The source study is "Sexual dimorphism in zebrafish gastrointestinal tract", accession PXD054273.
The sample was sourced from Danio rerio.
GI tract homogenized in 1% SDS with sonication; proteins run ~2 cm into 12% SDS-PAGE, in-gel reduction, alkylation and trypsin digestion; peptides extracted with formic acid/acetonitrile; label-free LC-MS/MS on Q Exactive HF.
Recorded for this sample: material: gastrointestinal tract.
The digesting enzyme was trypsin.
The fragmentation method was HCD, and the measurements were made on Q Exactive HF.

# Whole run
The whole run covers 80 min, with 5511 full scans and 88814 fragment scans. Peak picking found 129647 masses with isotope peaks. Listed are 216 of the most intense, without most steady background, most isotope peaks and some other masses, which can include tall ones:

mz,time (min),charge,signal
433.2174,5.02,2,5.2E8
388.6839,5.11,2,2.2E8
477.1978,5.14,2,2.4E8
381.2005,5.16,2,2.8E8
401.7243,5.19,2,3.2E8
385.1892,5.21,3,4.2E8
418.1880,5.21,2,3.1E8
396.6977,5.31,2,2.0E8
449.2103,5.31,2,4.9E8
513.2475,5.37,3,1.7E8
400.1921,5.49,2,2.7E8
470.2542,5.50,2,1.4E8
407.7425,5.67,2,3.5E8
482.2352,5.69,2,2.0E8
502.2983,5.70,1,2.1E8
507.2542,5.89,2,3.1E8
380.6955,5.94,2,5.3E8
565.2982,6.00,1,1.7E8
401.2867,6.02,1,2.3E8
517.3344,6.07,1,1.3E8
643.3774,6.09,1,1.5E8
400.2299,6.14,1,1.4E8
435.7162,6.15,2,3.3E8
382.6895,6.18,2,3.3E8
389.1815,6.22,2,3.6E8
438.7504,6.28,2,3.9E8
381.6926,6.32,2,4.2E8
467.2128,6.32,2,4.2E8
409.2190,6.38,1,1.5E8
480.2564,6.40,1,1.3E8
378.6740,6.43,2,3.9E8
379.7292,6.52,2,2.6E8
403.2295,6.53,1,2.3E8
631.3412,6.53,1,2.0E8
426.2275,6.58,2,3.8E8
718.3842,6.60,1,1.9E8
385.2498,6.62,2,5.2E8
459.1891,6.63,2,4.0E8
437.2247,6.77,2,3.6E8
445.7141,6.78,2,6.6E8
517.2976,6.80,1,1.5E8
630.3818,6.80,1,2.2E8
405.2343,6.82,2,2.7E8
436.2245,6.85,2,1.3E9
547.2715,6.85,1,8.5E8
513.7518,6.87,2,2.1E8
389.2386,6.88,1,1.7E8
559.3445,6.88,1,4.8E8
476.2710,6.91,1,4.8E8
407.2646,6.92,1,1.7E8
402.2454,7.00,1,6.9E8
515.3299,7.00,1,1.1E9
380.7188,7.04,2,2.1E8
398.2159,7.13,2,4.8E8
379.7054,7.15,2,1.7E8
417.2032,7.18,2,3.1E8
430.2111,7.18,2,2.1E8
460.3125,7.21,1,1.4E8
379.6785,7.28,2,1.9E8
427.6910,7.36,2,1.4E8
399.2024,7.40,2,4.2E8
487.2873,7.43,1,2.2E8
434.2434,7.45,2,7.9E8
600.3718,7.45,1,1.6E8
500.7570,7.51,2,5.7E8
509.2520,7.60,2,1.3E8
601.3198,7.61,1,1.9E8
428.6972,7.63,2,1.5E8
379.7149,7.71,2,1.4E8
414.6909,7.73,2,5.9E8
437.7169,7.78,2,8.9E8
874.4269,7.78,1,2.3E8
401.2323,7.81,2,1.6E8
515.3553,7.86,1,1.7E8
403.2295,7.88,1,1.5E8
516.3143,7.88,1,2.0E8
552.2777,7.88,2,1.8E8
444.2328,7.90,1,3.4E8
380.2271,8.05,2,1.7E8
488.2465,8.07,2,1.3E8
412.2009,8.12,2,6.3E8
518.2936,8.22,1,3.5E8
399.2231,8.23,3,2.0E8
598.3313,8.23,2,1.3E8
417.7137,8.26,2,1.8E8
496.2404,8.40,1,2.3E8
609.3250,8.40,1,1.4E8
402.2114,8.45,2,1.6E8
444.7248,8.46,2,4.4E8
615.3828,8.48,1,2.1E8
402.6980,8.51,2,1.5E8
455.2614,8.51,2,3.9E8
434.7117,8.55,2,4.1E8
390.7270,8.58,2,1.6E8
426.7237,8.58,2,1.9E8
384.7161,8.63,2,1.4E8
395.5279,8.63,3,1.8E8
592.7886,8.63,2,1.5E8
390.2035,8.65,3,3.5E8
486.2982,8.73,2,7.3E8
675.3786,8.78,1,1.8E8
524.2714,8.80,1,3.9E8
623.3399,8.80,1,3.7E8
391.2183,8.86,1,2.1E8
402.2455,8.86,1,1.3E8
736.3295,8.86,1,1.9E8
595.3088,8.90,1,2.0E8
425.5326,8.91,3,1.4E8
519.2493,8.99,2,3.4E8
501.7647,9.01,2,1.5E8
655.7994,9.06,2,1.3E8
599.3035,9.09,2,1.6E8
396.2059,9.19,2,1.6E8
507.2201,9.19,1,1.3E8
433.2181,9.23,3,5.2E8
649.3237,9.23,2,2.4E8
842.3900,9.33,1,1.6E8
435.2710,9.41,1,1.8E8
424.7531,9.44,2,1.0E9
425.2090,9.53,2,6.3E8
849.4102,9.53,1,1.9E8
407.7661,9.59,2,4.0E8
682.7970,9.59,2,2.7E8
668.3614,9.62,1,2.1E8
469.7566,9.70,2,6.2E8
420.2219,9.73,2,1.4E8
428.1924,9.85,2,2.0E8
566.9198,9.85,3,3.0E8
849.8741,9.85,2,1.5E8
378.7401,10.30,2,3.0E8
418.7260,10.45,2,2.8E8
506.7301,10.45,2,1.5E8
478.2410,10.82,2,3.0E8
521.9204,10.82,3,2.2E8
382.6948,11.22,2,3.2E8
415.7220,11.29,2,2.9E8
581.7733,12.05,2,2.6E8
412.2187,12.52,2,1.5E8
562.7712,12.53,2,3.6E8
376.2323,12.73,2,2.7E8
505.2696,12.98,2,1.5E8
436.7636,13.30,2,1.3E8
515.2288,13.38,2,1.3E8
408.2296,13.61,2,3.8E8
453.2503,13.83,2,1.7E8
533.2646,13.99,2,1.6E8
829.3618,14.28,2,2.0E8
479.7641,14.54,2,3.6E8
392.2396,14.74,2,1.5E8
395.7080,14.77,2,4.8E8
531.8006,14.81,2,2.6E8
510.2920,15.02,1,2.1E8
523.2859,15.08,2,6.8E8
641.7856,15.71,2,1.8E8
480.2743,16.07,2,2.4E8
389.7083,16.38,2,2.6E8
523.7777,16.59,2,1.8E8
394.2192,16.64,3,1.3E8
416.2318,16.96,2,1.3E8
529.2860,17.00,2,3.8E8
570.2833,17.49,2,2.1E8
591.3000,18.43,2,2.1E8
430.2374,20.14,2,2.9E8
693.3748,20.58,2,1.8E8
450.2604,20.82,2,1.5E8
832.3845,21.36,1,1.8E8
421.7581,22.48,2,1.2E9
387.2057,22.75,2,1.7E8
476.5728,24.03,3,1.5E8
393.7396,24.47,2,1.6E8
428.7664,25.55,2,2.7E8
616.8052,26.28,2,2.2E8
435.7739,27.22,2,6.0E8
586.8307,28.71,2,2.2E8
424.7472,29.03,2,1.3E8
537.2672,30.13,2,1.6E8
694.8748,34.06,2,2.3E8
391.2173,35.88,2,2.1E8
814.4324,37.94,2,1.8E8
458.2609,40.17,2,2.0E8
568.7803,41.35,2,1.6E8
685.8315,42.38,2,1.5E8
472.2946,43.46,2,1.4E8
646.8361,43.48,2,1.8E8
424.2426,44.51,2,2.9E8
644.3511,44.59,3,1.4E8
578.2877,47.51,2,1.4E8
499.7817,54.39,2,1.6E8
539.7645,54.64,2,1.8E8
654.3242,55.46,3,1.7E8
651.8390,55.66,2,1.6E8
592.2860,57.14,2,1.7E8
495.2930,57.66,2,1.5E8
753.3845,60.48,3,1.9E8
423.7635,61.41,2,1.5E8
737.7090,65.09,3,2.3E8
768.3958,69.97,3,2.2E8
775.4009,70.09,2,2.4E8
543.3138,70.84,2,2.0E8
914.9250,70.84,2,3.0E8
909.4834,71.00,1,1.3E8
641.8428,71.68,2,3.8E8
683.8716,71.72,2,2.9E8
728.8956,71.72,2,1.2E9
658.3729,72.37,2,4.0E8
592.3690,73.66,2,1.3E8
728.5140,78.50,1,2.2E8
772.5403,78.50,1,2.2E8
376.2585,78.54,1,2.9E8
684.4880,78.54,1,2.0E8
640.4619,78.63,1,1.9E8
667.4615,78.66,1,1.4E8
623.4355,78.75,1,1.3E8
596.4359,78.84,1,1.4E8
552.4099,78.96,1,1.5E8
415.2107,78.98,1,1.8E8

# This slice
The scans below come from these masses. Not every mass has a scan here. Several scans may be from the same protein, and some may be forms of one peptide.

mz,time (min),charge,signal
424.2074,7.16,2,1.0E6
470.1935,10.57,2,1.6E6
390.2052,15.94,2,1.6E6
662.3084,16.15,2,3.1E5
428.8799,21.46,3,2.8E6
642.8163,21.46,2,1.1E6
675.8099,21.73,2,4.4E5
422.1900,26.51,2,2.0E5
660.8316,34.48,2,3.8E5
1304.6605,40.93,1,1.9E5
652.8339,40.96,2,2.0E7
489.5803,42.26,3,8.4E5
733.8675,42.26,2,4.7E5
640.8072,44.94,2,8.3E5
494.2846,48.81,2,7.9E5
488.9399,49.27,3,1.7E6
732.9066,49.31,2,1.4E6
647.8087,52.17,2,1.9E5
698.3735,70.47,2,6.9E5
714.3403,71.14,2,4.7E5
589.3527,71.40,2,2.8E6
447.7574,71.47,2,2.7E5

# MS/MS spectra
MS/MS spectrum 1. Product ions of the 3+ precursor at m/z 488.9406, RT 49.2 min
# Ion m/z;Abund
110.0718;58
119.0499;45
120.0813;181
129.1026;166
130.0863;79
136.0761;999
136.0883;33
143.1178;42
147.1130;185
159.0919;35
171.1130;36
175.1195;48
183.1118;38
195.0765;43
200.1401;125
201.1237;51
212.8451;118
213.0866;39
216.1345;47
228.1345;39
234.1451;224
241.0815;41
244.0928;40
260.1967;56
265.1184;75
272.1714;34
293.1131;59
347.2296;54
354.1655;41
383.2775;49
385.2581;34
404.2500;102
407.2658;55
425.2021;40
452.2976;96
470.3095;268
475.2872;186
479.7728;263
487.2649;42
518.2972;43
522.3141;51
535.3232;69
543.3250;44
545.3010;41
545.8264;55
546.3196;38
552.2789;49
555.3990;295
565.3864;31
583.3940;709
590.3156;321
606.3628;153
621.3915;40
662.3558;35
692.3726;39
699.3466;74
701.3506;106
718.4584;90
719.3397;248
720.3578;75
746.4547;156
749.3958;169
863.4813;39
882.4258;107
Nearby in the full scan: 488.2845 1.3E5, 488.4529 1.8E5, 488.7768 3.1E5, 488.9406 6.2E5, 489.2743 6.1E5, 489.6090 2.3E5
Top candidate: RLISLYEDAGISK
Confidence: firm, 99%
Source protein: Transaldolase (taldo1, Q6P6Y0)
Ion assignments: 129.1026 is y1-H2O | 130.0863 is y1-NH3 | 136.0761 is Imm-Y | 143.1178 is int. GI-CO | 147.1130 is y1 | 171.1130 is int. GI | 183.1118 is int. IS-H2O | 201.1237 is int. IS | 216.1345 is y2-H2O | 234.1451 is y2 | 244.0928 is int. DAG | 265.1184 is int. YE-CO | 293.1131 is int. YE | 347.2296 is y3 | 383.2775 is b3 | 404.2500 is y4 | 452.2976 is b4-H2O | 470.3095 is b4 | 475.2872 is y5 | 555.3990 is a5 | 565.3864 is b5-H2O | 583.3940 is b5 | 590.3156 is y6 | 701.3506 is y7-H2O | 718.4584 is a6 | 746.4547 is b6 | 882.4258 is y8

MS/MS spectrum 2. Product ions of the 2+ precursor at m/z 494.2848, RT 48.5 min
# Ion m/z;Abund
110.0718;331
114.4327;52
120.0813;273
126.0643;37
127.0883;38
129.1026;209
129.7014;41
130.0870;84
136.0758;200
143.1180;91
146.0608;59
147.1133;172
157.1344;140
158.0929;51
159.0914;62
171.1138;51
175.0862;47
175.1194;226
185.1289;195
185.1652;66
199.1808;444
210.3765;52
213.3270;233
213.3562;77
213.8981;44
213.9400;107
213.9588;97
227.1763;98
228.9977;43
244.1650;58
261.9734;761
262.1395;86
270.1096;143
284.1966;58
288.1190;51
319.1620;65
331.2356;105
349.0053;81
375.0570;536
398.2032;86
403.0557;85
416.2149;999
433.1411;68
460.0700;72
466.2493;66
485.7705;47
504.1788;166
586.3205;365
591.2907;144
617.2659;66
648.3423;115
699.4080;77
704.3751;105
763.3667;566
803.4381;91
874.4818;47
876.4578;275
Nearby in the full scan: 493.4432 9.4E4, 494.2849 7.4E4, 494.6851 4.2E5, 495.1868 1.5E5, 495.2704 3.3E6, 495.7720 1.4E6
Top candidate: IAVLGSNWK
Confidence: good, 90%
Source protein: SEC14-like lipid-binding 7 (sec14l7, A0A0R4IAC3)
Ion assignments: 129.1026 is y1-H2O | 130.0870 is y1-NH3 | 147.1133 is y1 | 157.1344 is a2 | 159.0914 is Imm-W | 185.1289 is b2 | 284.1966 is b3 | 485.7705 is parent-NH3(2+) | 591.2907 is y5 | 704.3751 is y6 | 803.4381 is y7 | 874.4818 is y8
Further peaks fit a co-eluting peptide: ILDAMDAIK/2 at m/z 495.27, with 227.1763 is b2 | 331.2356 is y3 | 648.3423 is y6 | 763.3667 is y7 | 876.4578 is y8

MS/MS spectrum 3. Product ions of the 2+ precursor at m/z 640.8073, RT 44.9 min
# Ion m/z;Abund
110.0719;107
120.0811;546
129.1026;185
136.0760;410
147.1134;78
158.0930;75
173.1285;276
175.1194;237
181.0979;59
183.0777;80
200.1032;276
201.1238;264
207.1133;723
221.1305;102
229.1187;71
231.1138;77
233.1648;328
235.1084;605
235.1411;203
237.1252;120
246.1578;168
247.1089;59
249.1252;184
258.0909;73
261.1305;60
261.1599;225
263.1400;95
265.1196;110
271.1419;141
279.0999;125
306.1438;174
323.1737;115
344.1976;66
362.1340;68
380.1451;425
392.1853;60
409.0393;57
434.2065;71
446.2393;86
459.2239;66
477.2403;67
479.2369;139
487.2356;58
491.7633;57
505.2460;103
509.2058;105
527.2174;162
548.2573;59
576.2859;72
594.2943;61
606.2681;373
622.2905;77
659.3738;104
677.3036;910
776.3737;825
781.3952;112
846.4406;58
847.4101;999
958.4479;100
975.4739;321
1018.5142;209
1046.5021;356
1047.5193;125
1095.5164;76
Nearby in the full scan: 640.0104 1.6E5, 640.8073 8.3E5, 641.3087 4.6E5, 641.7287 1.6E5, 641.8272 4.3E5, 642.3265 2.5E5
Top candidate: SFAQAVAC[Carbamidomethyl]AEAR
Confidence: firm, 99%
Source protein: Transaldolase (taldo1, Q6P6Y0)
Ion assignments: 120.0811 is Imm-F | 158.0930 is y1-NH3 | 175.1194 is y1 | 200.1032 is int. AQ | 207.1133 is a2 | 235.1084 is b2 | 246.1578 is y2 | 271.1419 is int. AQA | 306.1438 is b3 | 434.2065 is b4 | 446.2393 is y4 | 479.2369 is y9-H2O(2+) | 487.2356 is b5-H2O | 505.2460 is b5 | 606.2681 is y5 | 677.3036 is y6 | 776.3737 is y7 | 847.4101 is y8 | 958.4479 is y9-NH3 | 975.4739 is y9 | 1046.5021 is y10

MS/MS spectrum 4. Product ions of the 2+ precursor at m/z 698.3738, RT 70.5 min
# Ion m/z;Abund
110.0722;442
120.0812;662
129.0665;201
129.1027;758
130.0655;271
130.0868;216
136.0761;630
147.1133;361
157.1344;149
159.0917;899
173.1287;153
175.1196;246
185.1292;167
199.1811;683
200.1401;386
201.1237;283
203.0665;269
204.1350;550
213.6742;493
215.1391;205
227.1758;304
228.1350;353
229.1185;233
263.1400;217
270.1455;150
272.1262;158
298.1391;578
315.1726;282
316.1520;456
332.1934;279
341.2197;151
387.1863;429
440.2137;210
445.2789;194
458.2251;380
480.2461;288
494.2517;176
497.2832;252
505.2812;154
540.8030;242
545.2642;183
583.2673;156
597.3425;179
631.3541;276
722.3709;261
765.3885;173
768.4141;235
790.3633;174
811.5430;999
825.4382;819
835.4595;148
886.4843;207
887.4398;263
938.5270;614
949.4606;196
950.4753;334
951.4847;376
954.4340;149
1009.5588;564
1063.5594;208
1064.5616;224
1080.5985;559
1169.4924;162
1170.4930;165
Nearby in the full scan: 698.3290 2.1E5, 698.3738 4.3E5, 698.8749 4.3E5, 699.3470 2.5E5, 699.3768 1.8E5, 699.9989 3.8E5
Top candidate: DSLAALGHWIQGK
Confidence: firm, 99%
Source protein: Metalloendopeptidase OMA1, mitochondrial (oma1, E9QBI7)
Ion assignments: 110.0722 is Imm-H | 129.1027 is y1-H2O | 130.0868 is y1-NH3 | 147.1133 is y1 | 157.1344 is int. LA-CO | 159.0917 is Imm-W | 173.1287 is int. SL-CO | 185.1292 is int. LA | 201.1237 is int. SL | 203.0665 is b2 | 204.1350 is y2 | 298.1391 is b3-H2O | 316.1520 is b3 | 332.1934 is y3 | 387.1863 is b4 | 440.2137 is b5-H2O | 445.2789 is y4 | 458.2251 is b5 | 494.2517 is int. LGHW | 505.2812 is y9(2+) | 540.8030 is y10(2+) | 597.3425 is y11(2+) | 631.3541 is y5 | 765.3885 is b8 | 768.4141 is y6 | 825.4382 is y7 | 938.5270 is y8 | 951.4847 is b9 | 1009.5588 is y9 | 1063.5594 is y10-NH3 | 1064.5616 is b10 | 1080.5985 is y10

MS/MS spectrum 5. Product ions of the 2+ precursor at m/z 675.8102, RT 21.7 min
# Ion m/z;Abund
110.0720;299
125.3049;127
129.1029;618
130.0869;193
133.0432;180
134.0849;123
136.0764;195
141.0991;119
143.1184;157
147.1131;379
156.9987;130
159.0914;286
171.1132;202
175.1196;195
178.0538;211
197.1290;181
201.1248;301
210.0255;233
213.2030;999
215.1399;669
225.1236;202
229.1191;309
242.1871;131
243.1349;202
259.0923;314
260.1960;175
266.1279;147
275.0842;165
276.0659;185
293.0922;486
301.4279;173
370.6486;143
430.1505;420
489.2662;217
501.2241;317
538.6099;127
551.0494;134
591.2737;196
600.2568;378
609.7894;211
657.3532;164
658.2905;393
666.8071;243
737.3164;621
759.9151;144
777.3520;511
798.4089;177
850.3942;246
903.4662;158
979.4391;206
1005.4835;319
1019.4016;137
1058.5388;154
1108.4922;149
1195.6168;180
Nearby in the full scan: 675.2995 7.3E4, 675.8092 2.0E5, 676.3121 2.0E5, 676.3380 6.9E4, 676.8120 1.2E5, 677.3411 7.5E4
Top candidate: ELEEIHGIHC[Carbamidomethyl]N
Confidence: firm, 99%
Source protein: Transaldolase (taldo1, Q6P6Y0)
Ion assignments: 110.0720 is Imm-H | 133.0432 is Imm-C(cam) | 215.1399 is a2 | 225.1236 is b2-H2O | 243.1349 is b2 | 275.0842 is y2-H2O | 276.0659 is y2-NH3 | 293.0922 is y2 | 430.1505 is y3 | 501.2241 is b4 | 600.2568 is y5 | 609.7894 is b10(2+) | 666.8071 is parent-H2O(2+) | 737.3164 is y6 | 850.3942 is y7 | 903.4662 is b8-H2O | 979.4391 is y8 | 1058.5388 is b9 | 1108.4922 is y9

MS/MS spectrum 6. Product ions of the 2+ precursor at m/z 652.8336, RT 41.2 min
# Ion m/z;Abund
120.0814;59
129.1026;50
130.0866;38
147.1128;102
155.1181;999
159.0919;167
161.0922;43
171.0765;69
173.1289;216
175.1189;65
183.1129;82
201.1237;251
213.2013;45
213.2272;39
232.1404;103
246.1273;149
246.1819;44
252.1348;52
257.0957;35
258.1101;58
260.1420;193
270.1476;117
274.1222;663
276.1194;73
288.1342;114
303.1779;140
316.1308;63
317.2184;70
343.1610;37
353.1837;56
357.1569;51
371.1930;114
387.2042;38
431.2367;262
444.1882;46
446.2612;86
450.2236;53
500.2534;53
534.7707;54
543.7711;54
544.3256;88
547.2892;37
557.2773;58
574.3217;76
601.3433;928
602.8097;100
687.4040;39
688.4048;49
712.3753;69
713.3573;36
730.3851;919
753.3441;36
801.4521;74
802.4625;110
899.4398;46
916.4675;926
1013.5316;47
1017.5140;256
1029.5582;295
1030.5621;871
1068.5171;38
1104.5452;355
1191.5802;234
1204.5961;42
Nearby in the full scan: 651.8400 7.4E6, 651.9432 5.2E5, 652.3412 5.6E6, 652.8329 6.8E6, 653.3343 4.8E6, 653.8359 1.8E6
Top candidate: LSSTWEGIQAGR
Confidence: firm, 99%
Source protein: Transaldolase (taldo1, Q6P6Y0)
Ion assignments: 159.0919 is Imm-W | 173.1289 is a2 | 175.1189 is y1 | 183.1129 is b2-H2O | 201.1237 is b2 | 232.1404 is y2 | 258.1101 is int. SST-H2O | 260.1420 is int. TW-CO | 270.1476 is b3-H2O | 276.1194 is int. SST | 288.1342 is int. TW | 303.1779 is y3 | 316.1308 is int. WE | 371.1930 is b4-H2O | 431.2367 is y4 | 450.2236 is y8-NH3(2+) | 500.2534 is y9-H2O(2+) | 543.7711 is y10-H2O(2+) | 544.3256 is y5 | 557.2773 is b5-H2O | 601.3433 is y6 | 712.3753 is y7-H2O | 713.3573 is y7-NH3 | 730.3851 is y7 | 899.4398 is y8-NH3 | 916.4675 is y8 | 1017.5140 is y9 | 1104.5452 is y10 | 1191.5802 is y11

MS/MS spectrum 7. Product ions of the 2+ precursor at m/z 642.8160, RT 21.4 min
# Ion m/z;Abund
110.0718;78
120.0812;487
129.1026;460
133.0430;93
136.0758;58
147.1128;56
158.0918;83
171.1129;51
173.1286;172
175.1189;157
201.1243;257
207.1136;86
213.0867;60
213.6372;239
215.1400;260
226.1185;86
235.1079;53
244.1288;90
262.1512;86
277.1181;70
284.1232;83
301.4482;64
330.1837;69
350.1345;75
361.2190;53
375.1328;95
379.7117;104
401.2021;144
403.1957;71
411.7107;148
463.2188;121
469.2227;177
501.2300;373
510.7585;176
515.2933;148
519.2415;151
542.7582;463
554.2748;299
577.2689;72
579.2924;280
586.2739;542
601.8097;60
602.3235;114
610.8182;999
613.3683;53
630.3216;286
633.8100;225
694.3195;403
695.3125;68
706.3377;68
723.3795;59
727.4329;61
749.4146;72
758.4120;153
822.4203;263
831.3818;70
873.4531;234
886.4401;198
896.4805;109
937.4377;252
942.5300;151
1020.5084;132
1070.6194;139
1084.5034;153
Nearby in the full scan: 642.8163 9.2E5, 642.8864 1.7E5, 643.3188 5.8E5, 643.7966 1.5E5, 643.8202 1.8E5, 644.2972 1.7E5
Top candidate: LSFDKDAM[Oxidation]VSR
Confidence: firm, 99%
Source protein: Transaldolase (taldo1, Q6P6Y0)
Ion assignments: 120.0812 is Imm-F | 158.0918 is y1-NH3 | 173.1286 is a2 | 175.1189 is y1 | 201.1243 is b2 | 207.1136 is int. SF-CO | 235.1079 is int. SF | 244.1288 is int. DK | 262.1512 is y2 | 330.1837 is b3-H2O | 350.1345 is int. SFD | 361.2190 is y3 | 379.7117 is y7-CH4SO(2+) | 403.1957 is y7-NH3(2+) | 411.7107 is y7(2+) | 463.2188 is b4 | 469.2227 is y8(2+) | 510.7585 is y9-CH4SO(2+) | 515.2933 is y5-CH4SO | 542.7582 is y9(2+) | 554.2748 is y10-CH4SO(2+) | 577.2689 is y10-H2O(2+) | 579.2924 is y5 | 586.2739 is y10(2+) | 610.8182 is parent-CH4SO(2+) | 630.3216 is y6-CH4SO | 633.8100 is parent-H2O(2+) | 694.3195 is y6 | 706.3377 is b6 | 758.4120 is y7-CH4SO | 822.4203 is y7 | 937.4377 is y8 | 1020.5084 is y9-CH4SO | 1084.5034 is y9

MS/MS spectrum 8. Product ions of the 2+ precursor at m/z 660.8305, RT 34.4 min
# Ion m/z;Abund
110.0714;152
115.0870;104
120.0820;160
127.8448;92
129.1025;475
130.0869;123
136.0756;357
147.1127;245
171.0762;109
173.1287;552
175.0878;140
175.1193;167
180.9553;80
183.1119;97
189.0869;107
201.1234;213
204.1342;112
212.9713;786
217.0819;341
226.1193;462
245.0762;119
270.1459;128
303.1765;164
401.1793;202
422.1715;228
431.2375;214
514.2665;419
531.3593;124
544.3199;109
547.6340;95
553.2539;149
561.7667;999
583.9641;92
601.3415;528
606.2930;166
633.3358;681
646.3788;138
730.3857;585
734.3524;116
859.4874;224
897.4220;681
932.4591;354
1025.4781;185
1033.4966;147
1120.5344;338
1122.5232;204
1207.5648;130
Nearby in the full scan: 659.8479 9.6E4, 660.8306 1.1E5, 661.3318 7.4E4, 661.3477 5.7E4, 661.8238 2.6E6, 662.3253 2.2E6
Relative to scan 6, the neutral mass is about 15.99 Da heavier. The peaks in common include scan 6's b2, y1, y3, y4, y5, y6 and y7. Shifted by that mass: that scan's y8 to 932.4591, y9 to 1033.4966, y10 to 1120.5344, y11 to 1207.5648.
Top candidate: LSSTW[Oxidation]EGIQAGR
Confidence: good, 90%
Source protein: Transaldolase (taldo1, Q6P6Y0)
Ion assignments: 173.1287 is a2 | 175.1193 is y1 | 183.1119 is b2-H2O | 201.1234 is b2 | 270.1459 is b3-H2O | 303.1765 is y3 | 431.2375 is y4 | 544.3199 is y5 | 601.3415 is y6 | 730.3857 is y7 | 932.4591 is y8 | 1033.4966 is y9 | 1120.5344 is y10 | 1207.5648 is y11

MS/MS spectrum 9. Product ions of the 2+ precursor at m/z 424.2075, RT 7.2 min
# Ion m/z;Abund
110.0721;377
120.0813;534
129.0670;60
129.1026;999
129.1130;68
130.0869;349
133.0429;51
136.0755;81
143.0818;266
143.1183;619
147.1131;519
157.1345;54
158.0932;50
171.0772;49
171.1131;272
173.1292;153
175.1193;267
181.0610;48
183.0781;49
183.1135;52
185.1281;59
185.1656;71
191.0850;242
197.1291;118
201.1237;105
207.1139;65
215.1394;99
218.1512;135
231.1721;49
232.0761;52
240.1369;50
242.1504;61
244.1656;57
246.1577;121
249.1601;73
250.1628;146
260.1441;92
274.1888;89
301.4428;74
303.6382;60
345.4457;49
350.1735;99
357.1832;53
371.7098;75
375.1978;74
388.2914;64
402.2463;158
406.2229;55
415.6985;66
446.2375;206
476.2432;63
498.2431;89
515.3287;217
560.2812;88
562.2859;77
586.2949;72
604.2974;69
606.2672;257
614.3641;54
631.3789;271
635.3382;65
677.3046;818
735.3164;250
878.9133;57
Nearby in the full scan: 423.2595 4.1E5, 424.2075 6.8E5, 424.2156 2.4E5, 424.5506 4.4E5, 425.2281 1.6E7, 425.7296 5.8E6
Against scan 3, this peptide measures about 433.20 Da lighter. Shared peaks include that scan's y1, y2, y4, y5 and y6.
Top candidate: AVAC[Carbamidomethyl]AEAR
Confidence: firm, 99%
Source protein: Transaldolase (taldo1, Q6P6Y0)
Ion assignments: 129.1130 is Imm-R | 133.0429 is Imm-C(cam) | 143.1183 is a2 | 158.0932 is y1-NH3 | 171.1131 is b2 | 175.1193 is y1 | 242.1504 is b3 | 246.1577 is y2 | 303.6382 is y5(2+) | 375.1978 is y3 | 415.6985 is parent-NH3(2+) | 446.2375 is y4 | 606.2672 is y5 | 677.3046 is y6

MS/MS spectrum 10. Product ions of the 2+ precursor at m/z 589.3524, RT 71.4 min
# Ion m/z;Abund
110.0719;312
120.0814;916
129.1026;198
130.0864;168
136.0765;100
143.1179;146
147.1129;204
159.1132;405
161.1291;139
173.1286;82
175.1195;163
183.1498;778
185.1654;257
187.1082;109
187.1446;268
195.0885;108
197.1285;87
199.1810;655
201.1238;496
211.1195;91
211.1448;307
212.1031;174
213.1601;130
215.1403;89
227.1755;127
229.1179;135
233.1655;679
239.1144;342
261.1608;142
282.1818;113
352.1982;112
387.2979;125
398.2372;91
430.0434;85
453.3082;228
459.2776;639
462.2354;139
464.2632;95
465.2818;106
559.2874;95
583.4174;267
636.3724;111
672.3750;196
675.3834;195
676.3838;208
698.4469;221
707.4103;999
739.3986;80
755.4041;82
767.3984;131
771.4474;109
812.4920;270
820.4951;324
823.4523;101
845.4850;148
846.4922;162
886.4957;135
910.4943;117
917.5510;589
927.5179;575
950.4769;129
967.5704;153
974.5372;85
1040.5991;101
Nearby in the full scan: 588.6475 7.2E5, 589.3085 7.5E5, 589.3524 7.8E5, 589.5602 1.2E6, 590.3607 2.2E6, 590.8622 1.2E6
Top candidate: LFPIAYNLVK
Confidence: firm, 99%
Source protein: SEC14-like lipid-binding 7 (sec14l7, A0A0R4IAC3)
Ion assignments: 120.0814 is Imm-F | 129.1026 is y1-H2O | 130.0864 is y1-NH3 | 136.0765 is Imm-Y | 147.1129 is y1 | 233.1655 is a2 | 261.1608 is b2 | 282.1818 is int. PIA | 459.2776 is y8(2+) | 462.2354 is int. IAYN | 559.2874 is int. PIAYN | 636.3724 is y5 | 672.3750 is int. PIAYNL | 707.4103 is y6 | 820.4951 is y7 | 917.5510 is y8

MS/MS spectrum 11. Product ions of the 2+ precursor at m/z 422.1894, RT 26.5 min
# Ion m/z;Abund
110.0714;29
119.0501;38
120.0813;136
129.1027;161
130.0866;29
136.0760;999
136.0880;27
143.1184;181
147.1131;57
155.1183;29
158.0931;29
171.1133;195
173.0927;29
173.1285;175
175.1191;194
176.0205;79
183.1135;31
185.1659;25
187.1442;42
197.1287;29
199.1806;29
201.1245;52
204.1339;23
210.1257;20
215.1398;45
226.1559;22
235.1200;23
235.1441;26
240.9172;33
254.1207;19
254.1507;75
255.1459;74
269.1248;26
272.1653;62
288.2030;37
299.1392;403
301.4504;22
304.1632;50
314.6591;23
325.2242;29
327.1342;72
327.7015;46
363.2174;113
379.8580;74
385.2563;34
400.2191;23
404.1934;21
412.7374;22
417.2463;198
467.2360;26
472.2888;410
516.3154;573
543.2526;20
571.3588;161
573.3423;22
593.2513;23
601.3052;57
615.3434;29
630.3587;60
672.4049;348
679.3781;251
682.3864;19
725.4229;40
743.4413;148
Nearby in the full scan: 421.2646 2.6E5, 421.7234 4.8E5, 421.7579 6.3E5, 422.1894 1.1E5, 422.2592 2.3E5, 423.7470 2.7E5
Top candidate: unknown
Several fragments fit a peptide of similar m/z: VATVSLPR/2 at m/z 421.76, with 171.1133 is b2 | 175.1191 is y1 | 385.2563 is y3 | 472.2888 is y4 | 571.3588 is y5 | 672.4049 is y6 | 743.4413 is y7

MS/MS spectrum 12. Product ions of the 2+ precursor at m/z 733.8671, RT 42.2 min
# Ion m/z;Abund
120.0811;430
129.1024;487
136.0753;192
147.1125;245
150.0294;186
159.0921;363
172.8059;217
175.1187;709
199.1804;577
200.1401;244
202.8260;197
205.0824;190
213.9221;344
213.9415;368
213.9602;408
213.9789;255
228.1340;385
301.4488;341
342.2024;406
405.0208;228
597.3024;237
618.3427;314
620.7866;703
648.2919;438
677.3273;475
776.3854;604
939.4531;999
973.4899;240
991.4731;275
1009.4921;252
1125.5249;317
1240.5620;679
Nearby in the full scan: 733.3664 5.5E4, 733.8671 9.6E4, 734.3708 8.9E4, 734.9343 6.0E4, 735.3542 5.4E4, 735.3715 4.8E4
Top candidate: ILDWYKENTER
Confidence: firm, 99%
Source protein: Transaldolase (taldo1, Q6P6Y0)
Ion assignments: 136.0753 is Imm-Y | 159.0921 is Imm-W | 175.1187 is y1 | 199.1804 is a2 | 342.2024 is b3 | 620.7866 is y9(2+) | 648.2919 is y5 | 677.3273 is y10(2+) | 776.3854 is y6 | 939.4531 is y7 | 1125.5249 is y8 | 1240.5620 is y9

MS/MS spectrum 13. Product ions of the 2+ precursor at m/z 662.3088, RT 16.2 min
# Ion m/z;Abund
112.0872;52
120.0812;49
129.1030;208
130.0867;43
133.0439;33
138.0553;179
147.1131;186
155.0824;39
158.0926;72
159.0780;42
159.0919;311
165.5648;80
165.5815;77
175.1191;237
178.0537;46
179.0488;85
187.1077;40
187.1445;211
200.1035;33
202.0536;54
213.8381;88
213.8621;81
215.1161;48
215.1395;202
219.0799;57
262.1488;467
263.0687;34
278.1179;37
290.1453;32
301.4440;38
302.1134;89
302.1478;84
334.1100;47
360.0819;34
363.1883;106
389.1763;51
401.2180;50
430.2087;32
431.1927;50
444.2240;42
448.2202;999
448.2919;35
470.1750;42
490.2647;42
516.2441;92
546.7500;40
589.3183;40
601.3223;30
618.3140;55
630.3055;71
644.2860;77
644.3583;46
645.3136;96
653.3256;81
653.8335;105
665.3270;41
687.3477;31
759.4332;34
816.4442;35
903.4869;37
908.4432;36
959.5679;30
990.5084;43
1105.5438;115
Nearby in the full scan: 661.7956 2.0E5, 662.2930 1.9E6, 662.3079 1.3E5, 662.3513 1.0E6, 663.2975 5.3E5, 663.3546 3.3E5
Top candidate: AM[Oxidation]DSSGGIIEAEK
Confidence: good, 90%
Source protein: Protocadherin Fat 1 (LOC103908636, A0A8M9Q7F8)
Ion assignments: 129.1030 is y1-H2O | 130.0867 is y1-NH3 | 147.1131 is y1 | 155.0824 is b2-CH4SO | 219.0799 is b2 | 334.1100 is b3 | 589.3183 is y5 | 759.4332 is y7 | 816.4442 is y8 | 903.4869 is y9 | 990.5084 is y10 | 1105.5438 is y11

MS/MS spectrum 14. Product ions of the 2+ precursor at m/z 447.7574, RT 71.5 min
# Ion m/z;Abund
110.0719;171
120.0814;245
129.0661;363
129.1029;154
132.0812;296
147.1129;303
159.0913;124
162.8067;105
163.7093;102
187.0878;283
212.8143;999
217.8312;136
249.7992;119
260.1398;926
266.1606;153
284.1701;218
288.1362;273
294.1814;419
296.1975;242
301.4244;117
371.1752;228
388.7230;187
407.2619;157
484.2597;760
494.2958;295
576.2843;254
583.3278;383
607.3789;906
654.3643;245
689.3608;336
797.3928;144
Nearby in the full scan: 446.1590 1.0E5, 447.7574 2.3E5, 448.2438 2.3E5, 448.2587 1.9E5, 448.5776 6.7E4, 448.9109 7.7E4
Top candidate: TWISLFK
Confidence: good, 90%
Source protein: Solute carrier family 26 member 2 (slc26a2, E7F9I7)
Ion assignments: 120.0814 is Imm-F | 129.1029 is y1-H2O | 147.1129 is y1 | 159.0913 is Imm-W | 260.1398 is a2 | 288.1362 is b2 | 294.1814 is y2 | 388.7230 is y6-NH3(2+) | 407.2619 is y3 | 494.2958 is y4 | 583.3278 is b5-H2O | 607.3789 is y5

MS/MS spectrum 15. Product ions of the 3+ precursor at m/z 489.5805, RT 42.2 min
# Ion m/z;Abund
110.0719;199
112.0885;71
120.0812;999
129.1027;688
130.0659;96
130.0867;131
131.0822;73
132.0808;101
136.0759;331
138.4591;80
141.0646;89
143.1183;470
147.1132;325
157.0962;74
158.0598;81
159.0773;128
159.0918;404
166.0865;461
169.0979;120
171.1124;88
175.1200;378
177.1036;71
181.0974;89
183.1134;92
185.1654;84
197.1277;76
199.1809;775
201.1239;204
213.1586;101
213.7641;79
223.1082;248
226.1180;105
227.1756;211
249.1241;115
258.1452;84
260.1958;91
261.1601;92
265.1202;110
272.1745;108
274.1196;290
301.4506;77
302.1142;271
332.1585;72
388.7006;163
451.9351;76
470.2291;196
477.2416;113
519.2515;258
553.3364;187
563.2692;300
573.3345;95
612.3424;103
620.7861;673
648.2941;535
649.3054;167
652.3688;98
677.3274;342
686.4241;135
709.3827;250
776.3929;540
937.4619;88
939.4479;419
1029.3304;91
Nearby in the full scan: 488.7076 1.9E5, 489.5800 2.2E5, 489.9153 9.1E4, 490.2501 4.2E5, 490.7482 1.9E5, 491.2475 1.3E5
Same neutral mass as scan 12, in a different charge state and at about the same time. Recurring here: scan 12's y1, y5, y6, y7, y9(2+) and y10(2+).
Top candidate: ILDWYKENTER
Confidence: firm, 99%
Source protein: Transaldolase (taldo1, Q6P6Y0)
Ion assignments: 112.0885 is Imm-R-NH3 | 136.0759 is Imm-Y | 159.0918 is Imm-W | 175.1200 is y1 | 199.1809 is a2 | 227.1756 is b2 | 258.1452 is int. KE | 274.1196 is int. DW-CO | 302.1142 is int. DW | 388.7006 is y6(2+) | 470.2291 is y7(2+) | 519.2515 is y4 | 563.2692 is y8(2+) | 620.7861 is y9(2+) | 648.2941 is y5 | 677.3274 is y10(2+) | 776.3929 is y6 | 939.4479 is y7

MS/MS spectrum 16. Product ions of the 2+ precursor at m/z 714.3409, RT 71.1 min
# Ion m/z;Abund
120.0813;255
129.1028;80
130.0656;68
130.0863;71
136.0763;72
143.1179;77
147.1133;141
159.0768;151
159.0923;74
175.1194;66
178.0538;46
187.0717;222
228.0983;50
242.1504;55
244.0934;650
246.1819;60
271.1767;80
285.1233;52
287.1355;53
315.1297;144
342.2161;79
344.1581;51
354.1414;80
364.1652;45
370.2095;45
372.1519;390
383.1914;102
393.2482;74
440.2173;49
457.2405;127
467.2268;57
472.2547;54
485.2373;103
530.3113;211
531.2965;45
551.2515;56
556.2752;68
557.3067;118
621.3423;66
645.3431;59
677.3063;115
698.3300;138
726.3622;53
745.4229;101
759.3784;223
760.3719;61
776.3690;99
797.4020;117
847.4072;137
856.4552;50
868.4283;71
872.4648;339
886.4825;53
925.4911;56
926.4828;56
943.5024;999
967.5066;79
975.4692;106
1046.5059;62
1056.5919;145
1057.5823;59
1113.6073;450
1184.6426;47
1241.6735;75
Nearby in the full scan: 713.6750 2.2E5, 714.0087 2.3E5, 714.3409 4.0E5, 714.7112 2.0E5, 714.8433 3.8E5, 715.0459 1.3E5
Relative to scan 3, this peptide measures about 147.07 Da heavier. Shared peaks include scan 3's y1, y6, y7, y8, y9 and y10.
Top candidate: FSFAQAVAC[Carbamidomethyl]AEAR
Confidence: good, 90%
Source protein: Transaldolase (taldo1, Q6P6Y0)
Ion assignments: 120.0813 is Imm-F | 175.1194 is y1 | 364.1652 is b3-H2O | 677.3063 is y6 | 776.3690 is y7 | 847.4072 is y8 | 975.4692 is y9 | 1046.5059 is y10

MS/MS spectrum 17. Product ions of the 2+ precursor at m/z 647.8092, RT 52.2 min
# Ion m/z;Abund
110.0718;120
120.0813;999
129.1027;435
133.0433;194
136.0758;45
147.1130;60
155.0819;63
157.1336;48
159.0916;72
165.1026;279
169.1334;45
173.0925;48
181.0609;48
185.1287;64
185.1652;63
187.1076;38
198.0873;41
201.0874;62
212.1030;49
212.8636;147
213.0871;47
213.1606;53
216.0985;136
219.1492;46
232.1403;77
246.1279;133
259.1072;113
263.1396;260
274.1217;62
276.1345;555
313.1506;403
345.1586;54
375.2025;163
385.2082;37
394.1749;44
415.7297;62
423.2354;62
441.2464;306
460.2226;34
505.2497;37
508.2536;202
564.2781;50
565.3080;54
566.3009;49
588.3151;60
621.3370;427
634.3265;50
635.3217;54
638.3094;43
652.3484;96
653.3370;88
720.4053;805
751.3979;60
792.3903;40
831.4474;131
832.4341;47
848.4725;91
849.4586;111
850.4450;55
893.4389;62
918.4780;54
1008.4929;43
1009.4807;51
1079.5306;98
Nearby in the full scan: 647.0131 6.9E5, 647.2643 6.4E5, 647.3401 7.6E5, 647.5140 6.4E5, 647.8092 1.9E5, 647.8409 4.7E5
Top candidate: SQWTDLGLSC[Carbamidomethyl]K
Confidence: good, 90%
Source protein: Regulator of complement activation group 2 gene 1 isoform X1 (rca2.1, A0A8M2B906)
Ion assignments: 129.1027 is y1-H2O | 133.0433 is Imm-C(cam) | 147.1130 is y1 | 159.0916 is Imm-W | 198.0873 is b2-H2O | 216.0985 is b2 | 394.1749 is y3 | 564.2781 is y5 | 792.3903 is y7 | 893.4389 is y8 | 1079.5306 is y9

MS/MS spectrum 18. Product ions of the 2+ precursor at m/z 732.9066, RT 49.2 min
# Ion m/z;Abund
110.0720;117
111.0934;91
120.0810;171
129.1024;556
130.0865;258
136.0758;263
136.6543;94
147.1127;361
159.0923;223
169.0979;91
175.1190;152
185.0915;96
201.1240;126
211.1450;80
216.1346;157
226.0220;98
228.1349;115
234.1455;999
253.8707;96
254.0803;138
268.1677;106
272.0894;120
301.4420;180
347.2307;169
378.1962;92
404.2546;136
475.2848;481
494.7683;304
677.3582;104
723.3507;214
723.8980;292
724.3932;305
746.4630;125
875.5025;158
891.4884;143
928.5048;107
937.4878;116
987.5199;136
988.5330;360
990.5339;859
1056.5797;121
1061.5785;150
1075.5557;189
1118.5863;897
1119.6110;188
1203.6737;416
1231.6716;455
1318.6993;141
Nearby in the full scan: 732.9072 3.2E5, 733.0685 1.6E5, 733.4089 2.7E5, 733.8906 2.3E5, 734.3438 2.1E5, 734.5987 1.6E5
Same neutral mass as scan 1, at another charge and at about the same time. The peaks in common include that scan's b6, y1, y2, y3, y4 and y5.
Top candidate: RLISLYEDAGISK
Confidence: firm, 99%
Source protein: Transaldolase (taldo1, Q6P6Y0)
Ion assignments: 129.1024 is y1-H2O | 130.0865 is y1-NH3 | 136.0758 is Imm-Y | 147.1127 is y1 | 201.1240 is int. IS | 216.1346 is y2-H2O | 234.1455 is y2 | 347.2307 is y3 | 404.2546 is y4 | 475.2848 is y5 | 723.8980 is parent-H2O(2+) | 724.3932 is parent-NH3(2+) | 746.4630 is b6 | 875.5025 is b7 | 990.5339 is b8 | 1061.5785 is b9 | 1118.5863 is b10 | 1203.6737 is a11 | 1231.6716 is b11 | 1318.6993 is b12

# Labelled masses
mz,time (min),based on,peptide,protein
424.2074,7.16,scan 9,AVAC[Carbamidomethyl]AEAR,taldo1
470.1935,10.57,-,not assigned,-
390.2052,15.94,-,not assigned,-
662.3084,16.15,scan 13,AM[Oxidation]DSSGGIIEAEK,Protocadherin Fat 1 (A0A8M9Q7F8)
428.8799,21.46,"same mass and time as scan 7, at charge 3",LSFDKDAM[Oxidation]VSR,taldo1
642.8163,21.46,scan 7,LSFDKDAM[Oxidation]VSR,taldo1
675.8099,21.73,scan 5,ELEEIHGIHC[Carbamidomethyl]N,taldo1
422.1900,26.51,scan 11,not assigned,-
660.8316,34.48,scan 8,LSSTW[Oxidation]EGIQAGR,taldo1
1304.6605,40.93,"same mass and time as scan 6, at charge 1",LSSTWEGIQAGR,taldo1
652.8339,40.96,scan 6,LSSTWEGIQAGR,taldo1
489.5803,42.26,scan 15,ILDWYKENTER,taldo1
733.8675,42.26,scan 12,ILDWYKENTER,taldo1
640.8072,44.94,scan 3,SFAQAVAC[Carbamidomethyl]AEAR,taldo1
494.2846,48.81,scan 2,IAVLGSNWK,sec14l7
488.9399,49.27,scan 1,RLISLYEDAGISK,taldo1
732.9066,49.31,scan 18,RLISLYEDAGISK,taldo1
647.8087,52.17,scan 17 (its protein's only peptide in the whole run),SQWTDLGLSC[Carbamidomethyl]K,rca2.1 (rests on one peptide)
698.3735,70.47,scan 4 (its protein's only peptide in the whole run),DSLAALGHWIQGK,oma1 (rests on one peptide)
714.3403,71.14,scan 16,FSFAQAVAC[Carbamidomethyl]AEAR,taldo1
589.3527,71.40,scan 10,LFPIAYNLVK,sec14l7
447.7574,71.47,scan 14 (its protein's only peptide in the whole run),TWISLFK,slc26a2 (rests on one peptide)

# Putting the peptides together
- Scans 1, 3, 5, 6, 7, 8, 9, 12, 15, 16 and 18: 8 peptides of Transaldolase (taldo1, Q6P6Y0). These scans cover residues 111-121, 124-136, 143-165, 170-182 and 193-203 of its 337 residues.
- Scans 2 and 10: 2 peptides of SEC14-like lipid-binding 7 (sec14l7, A0A0R4IAC3). These scans cover residues 211-220 and 231-239 of its 405 residues.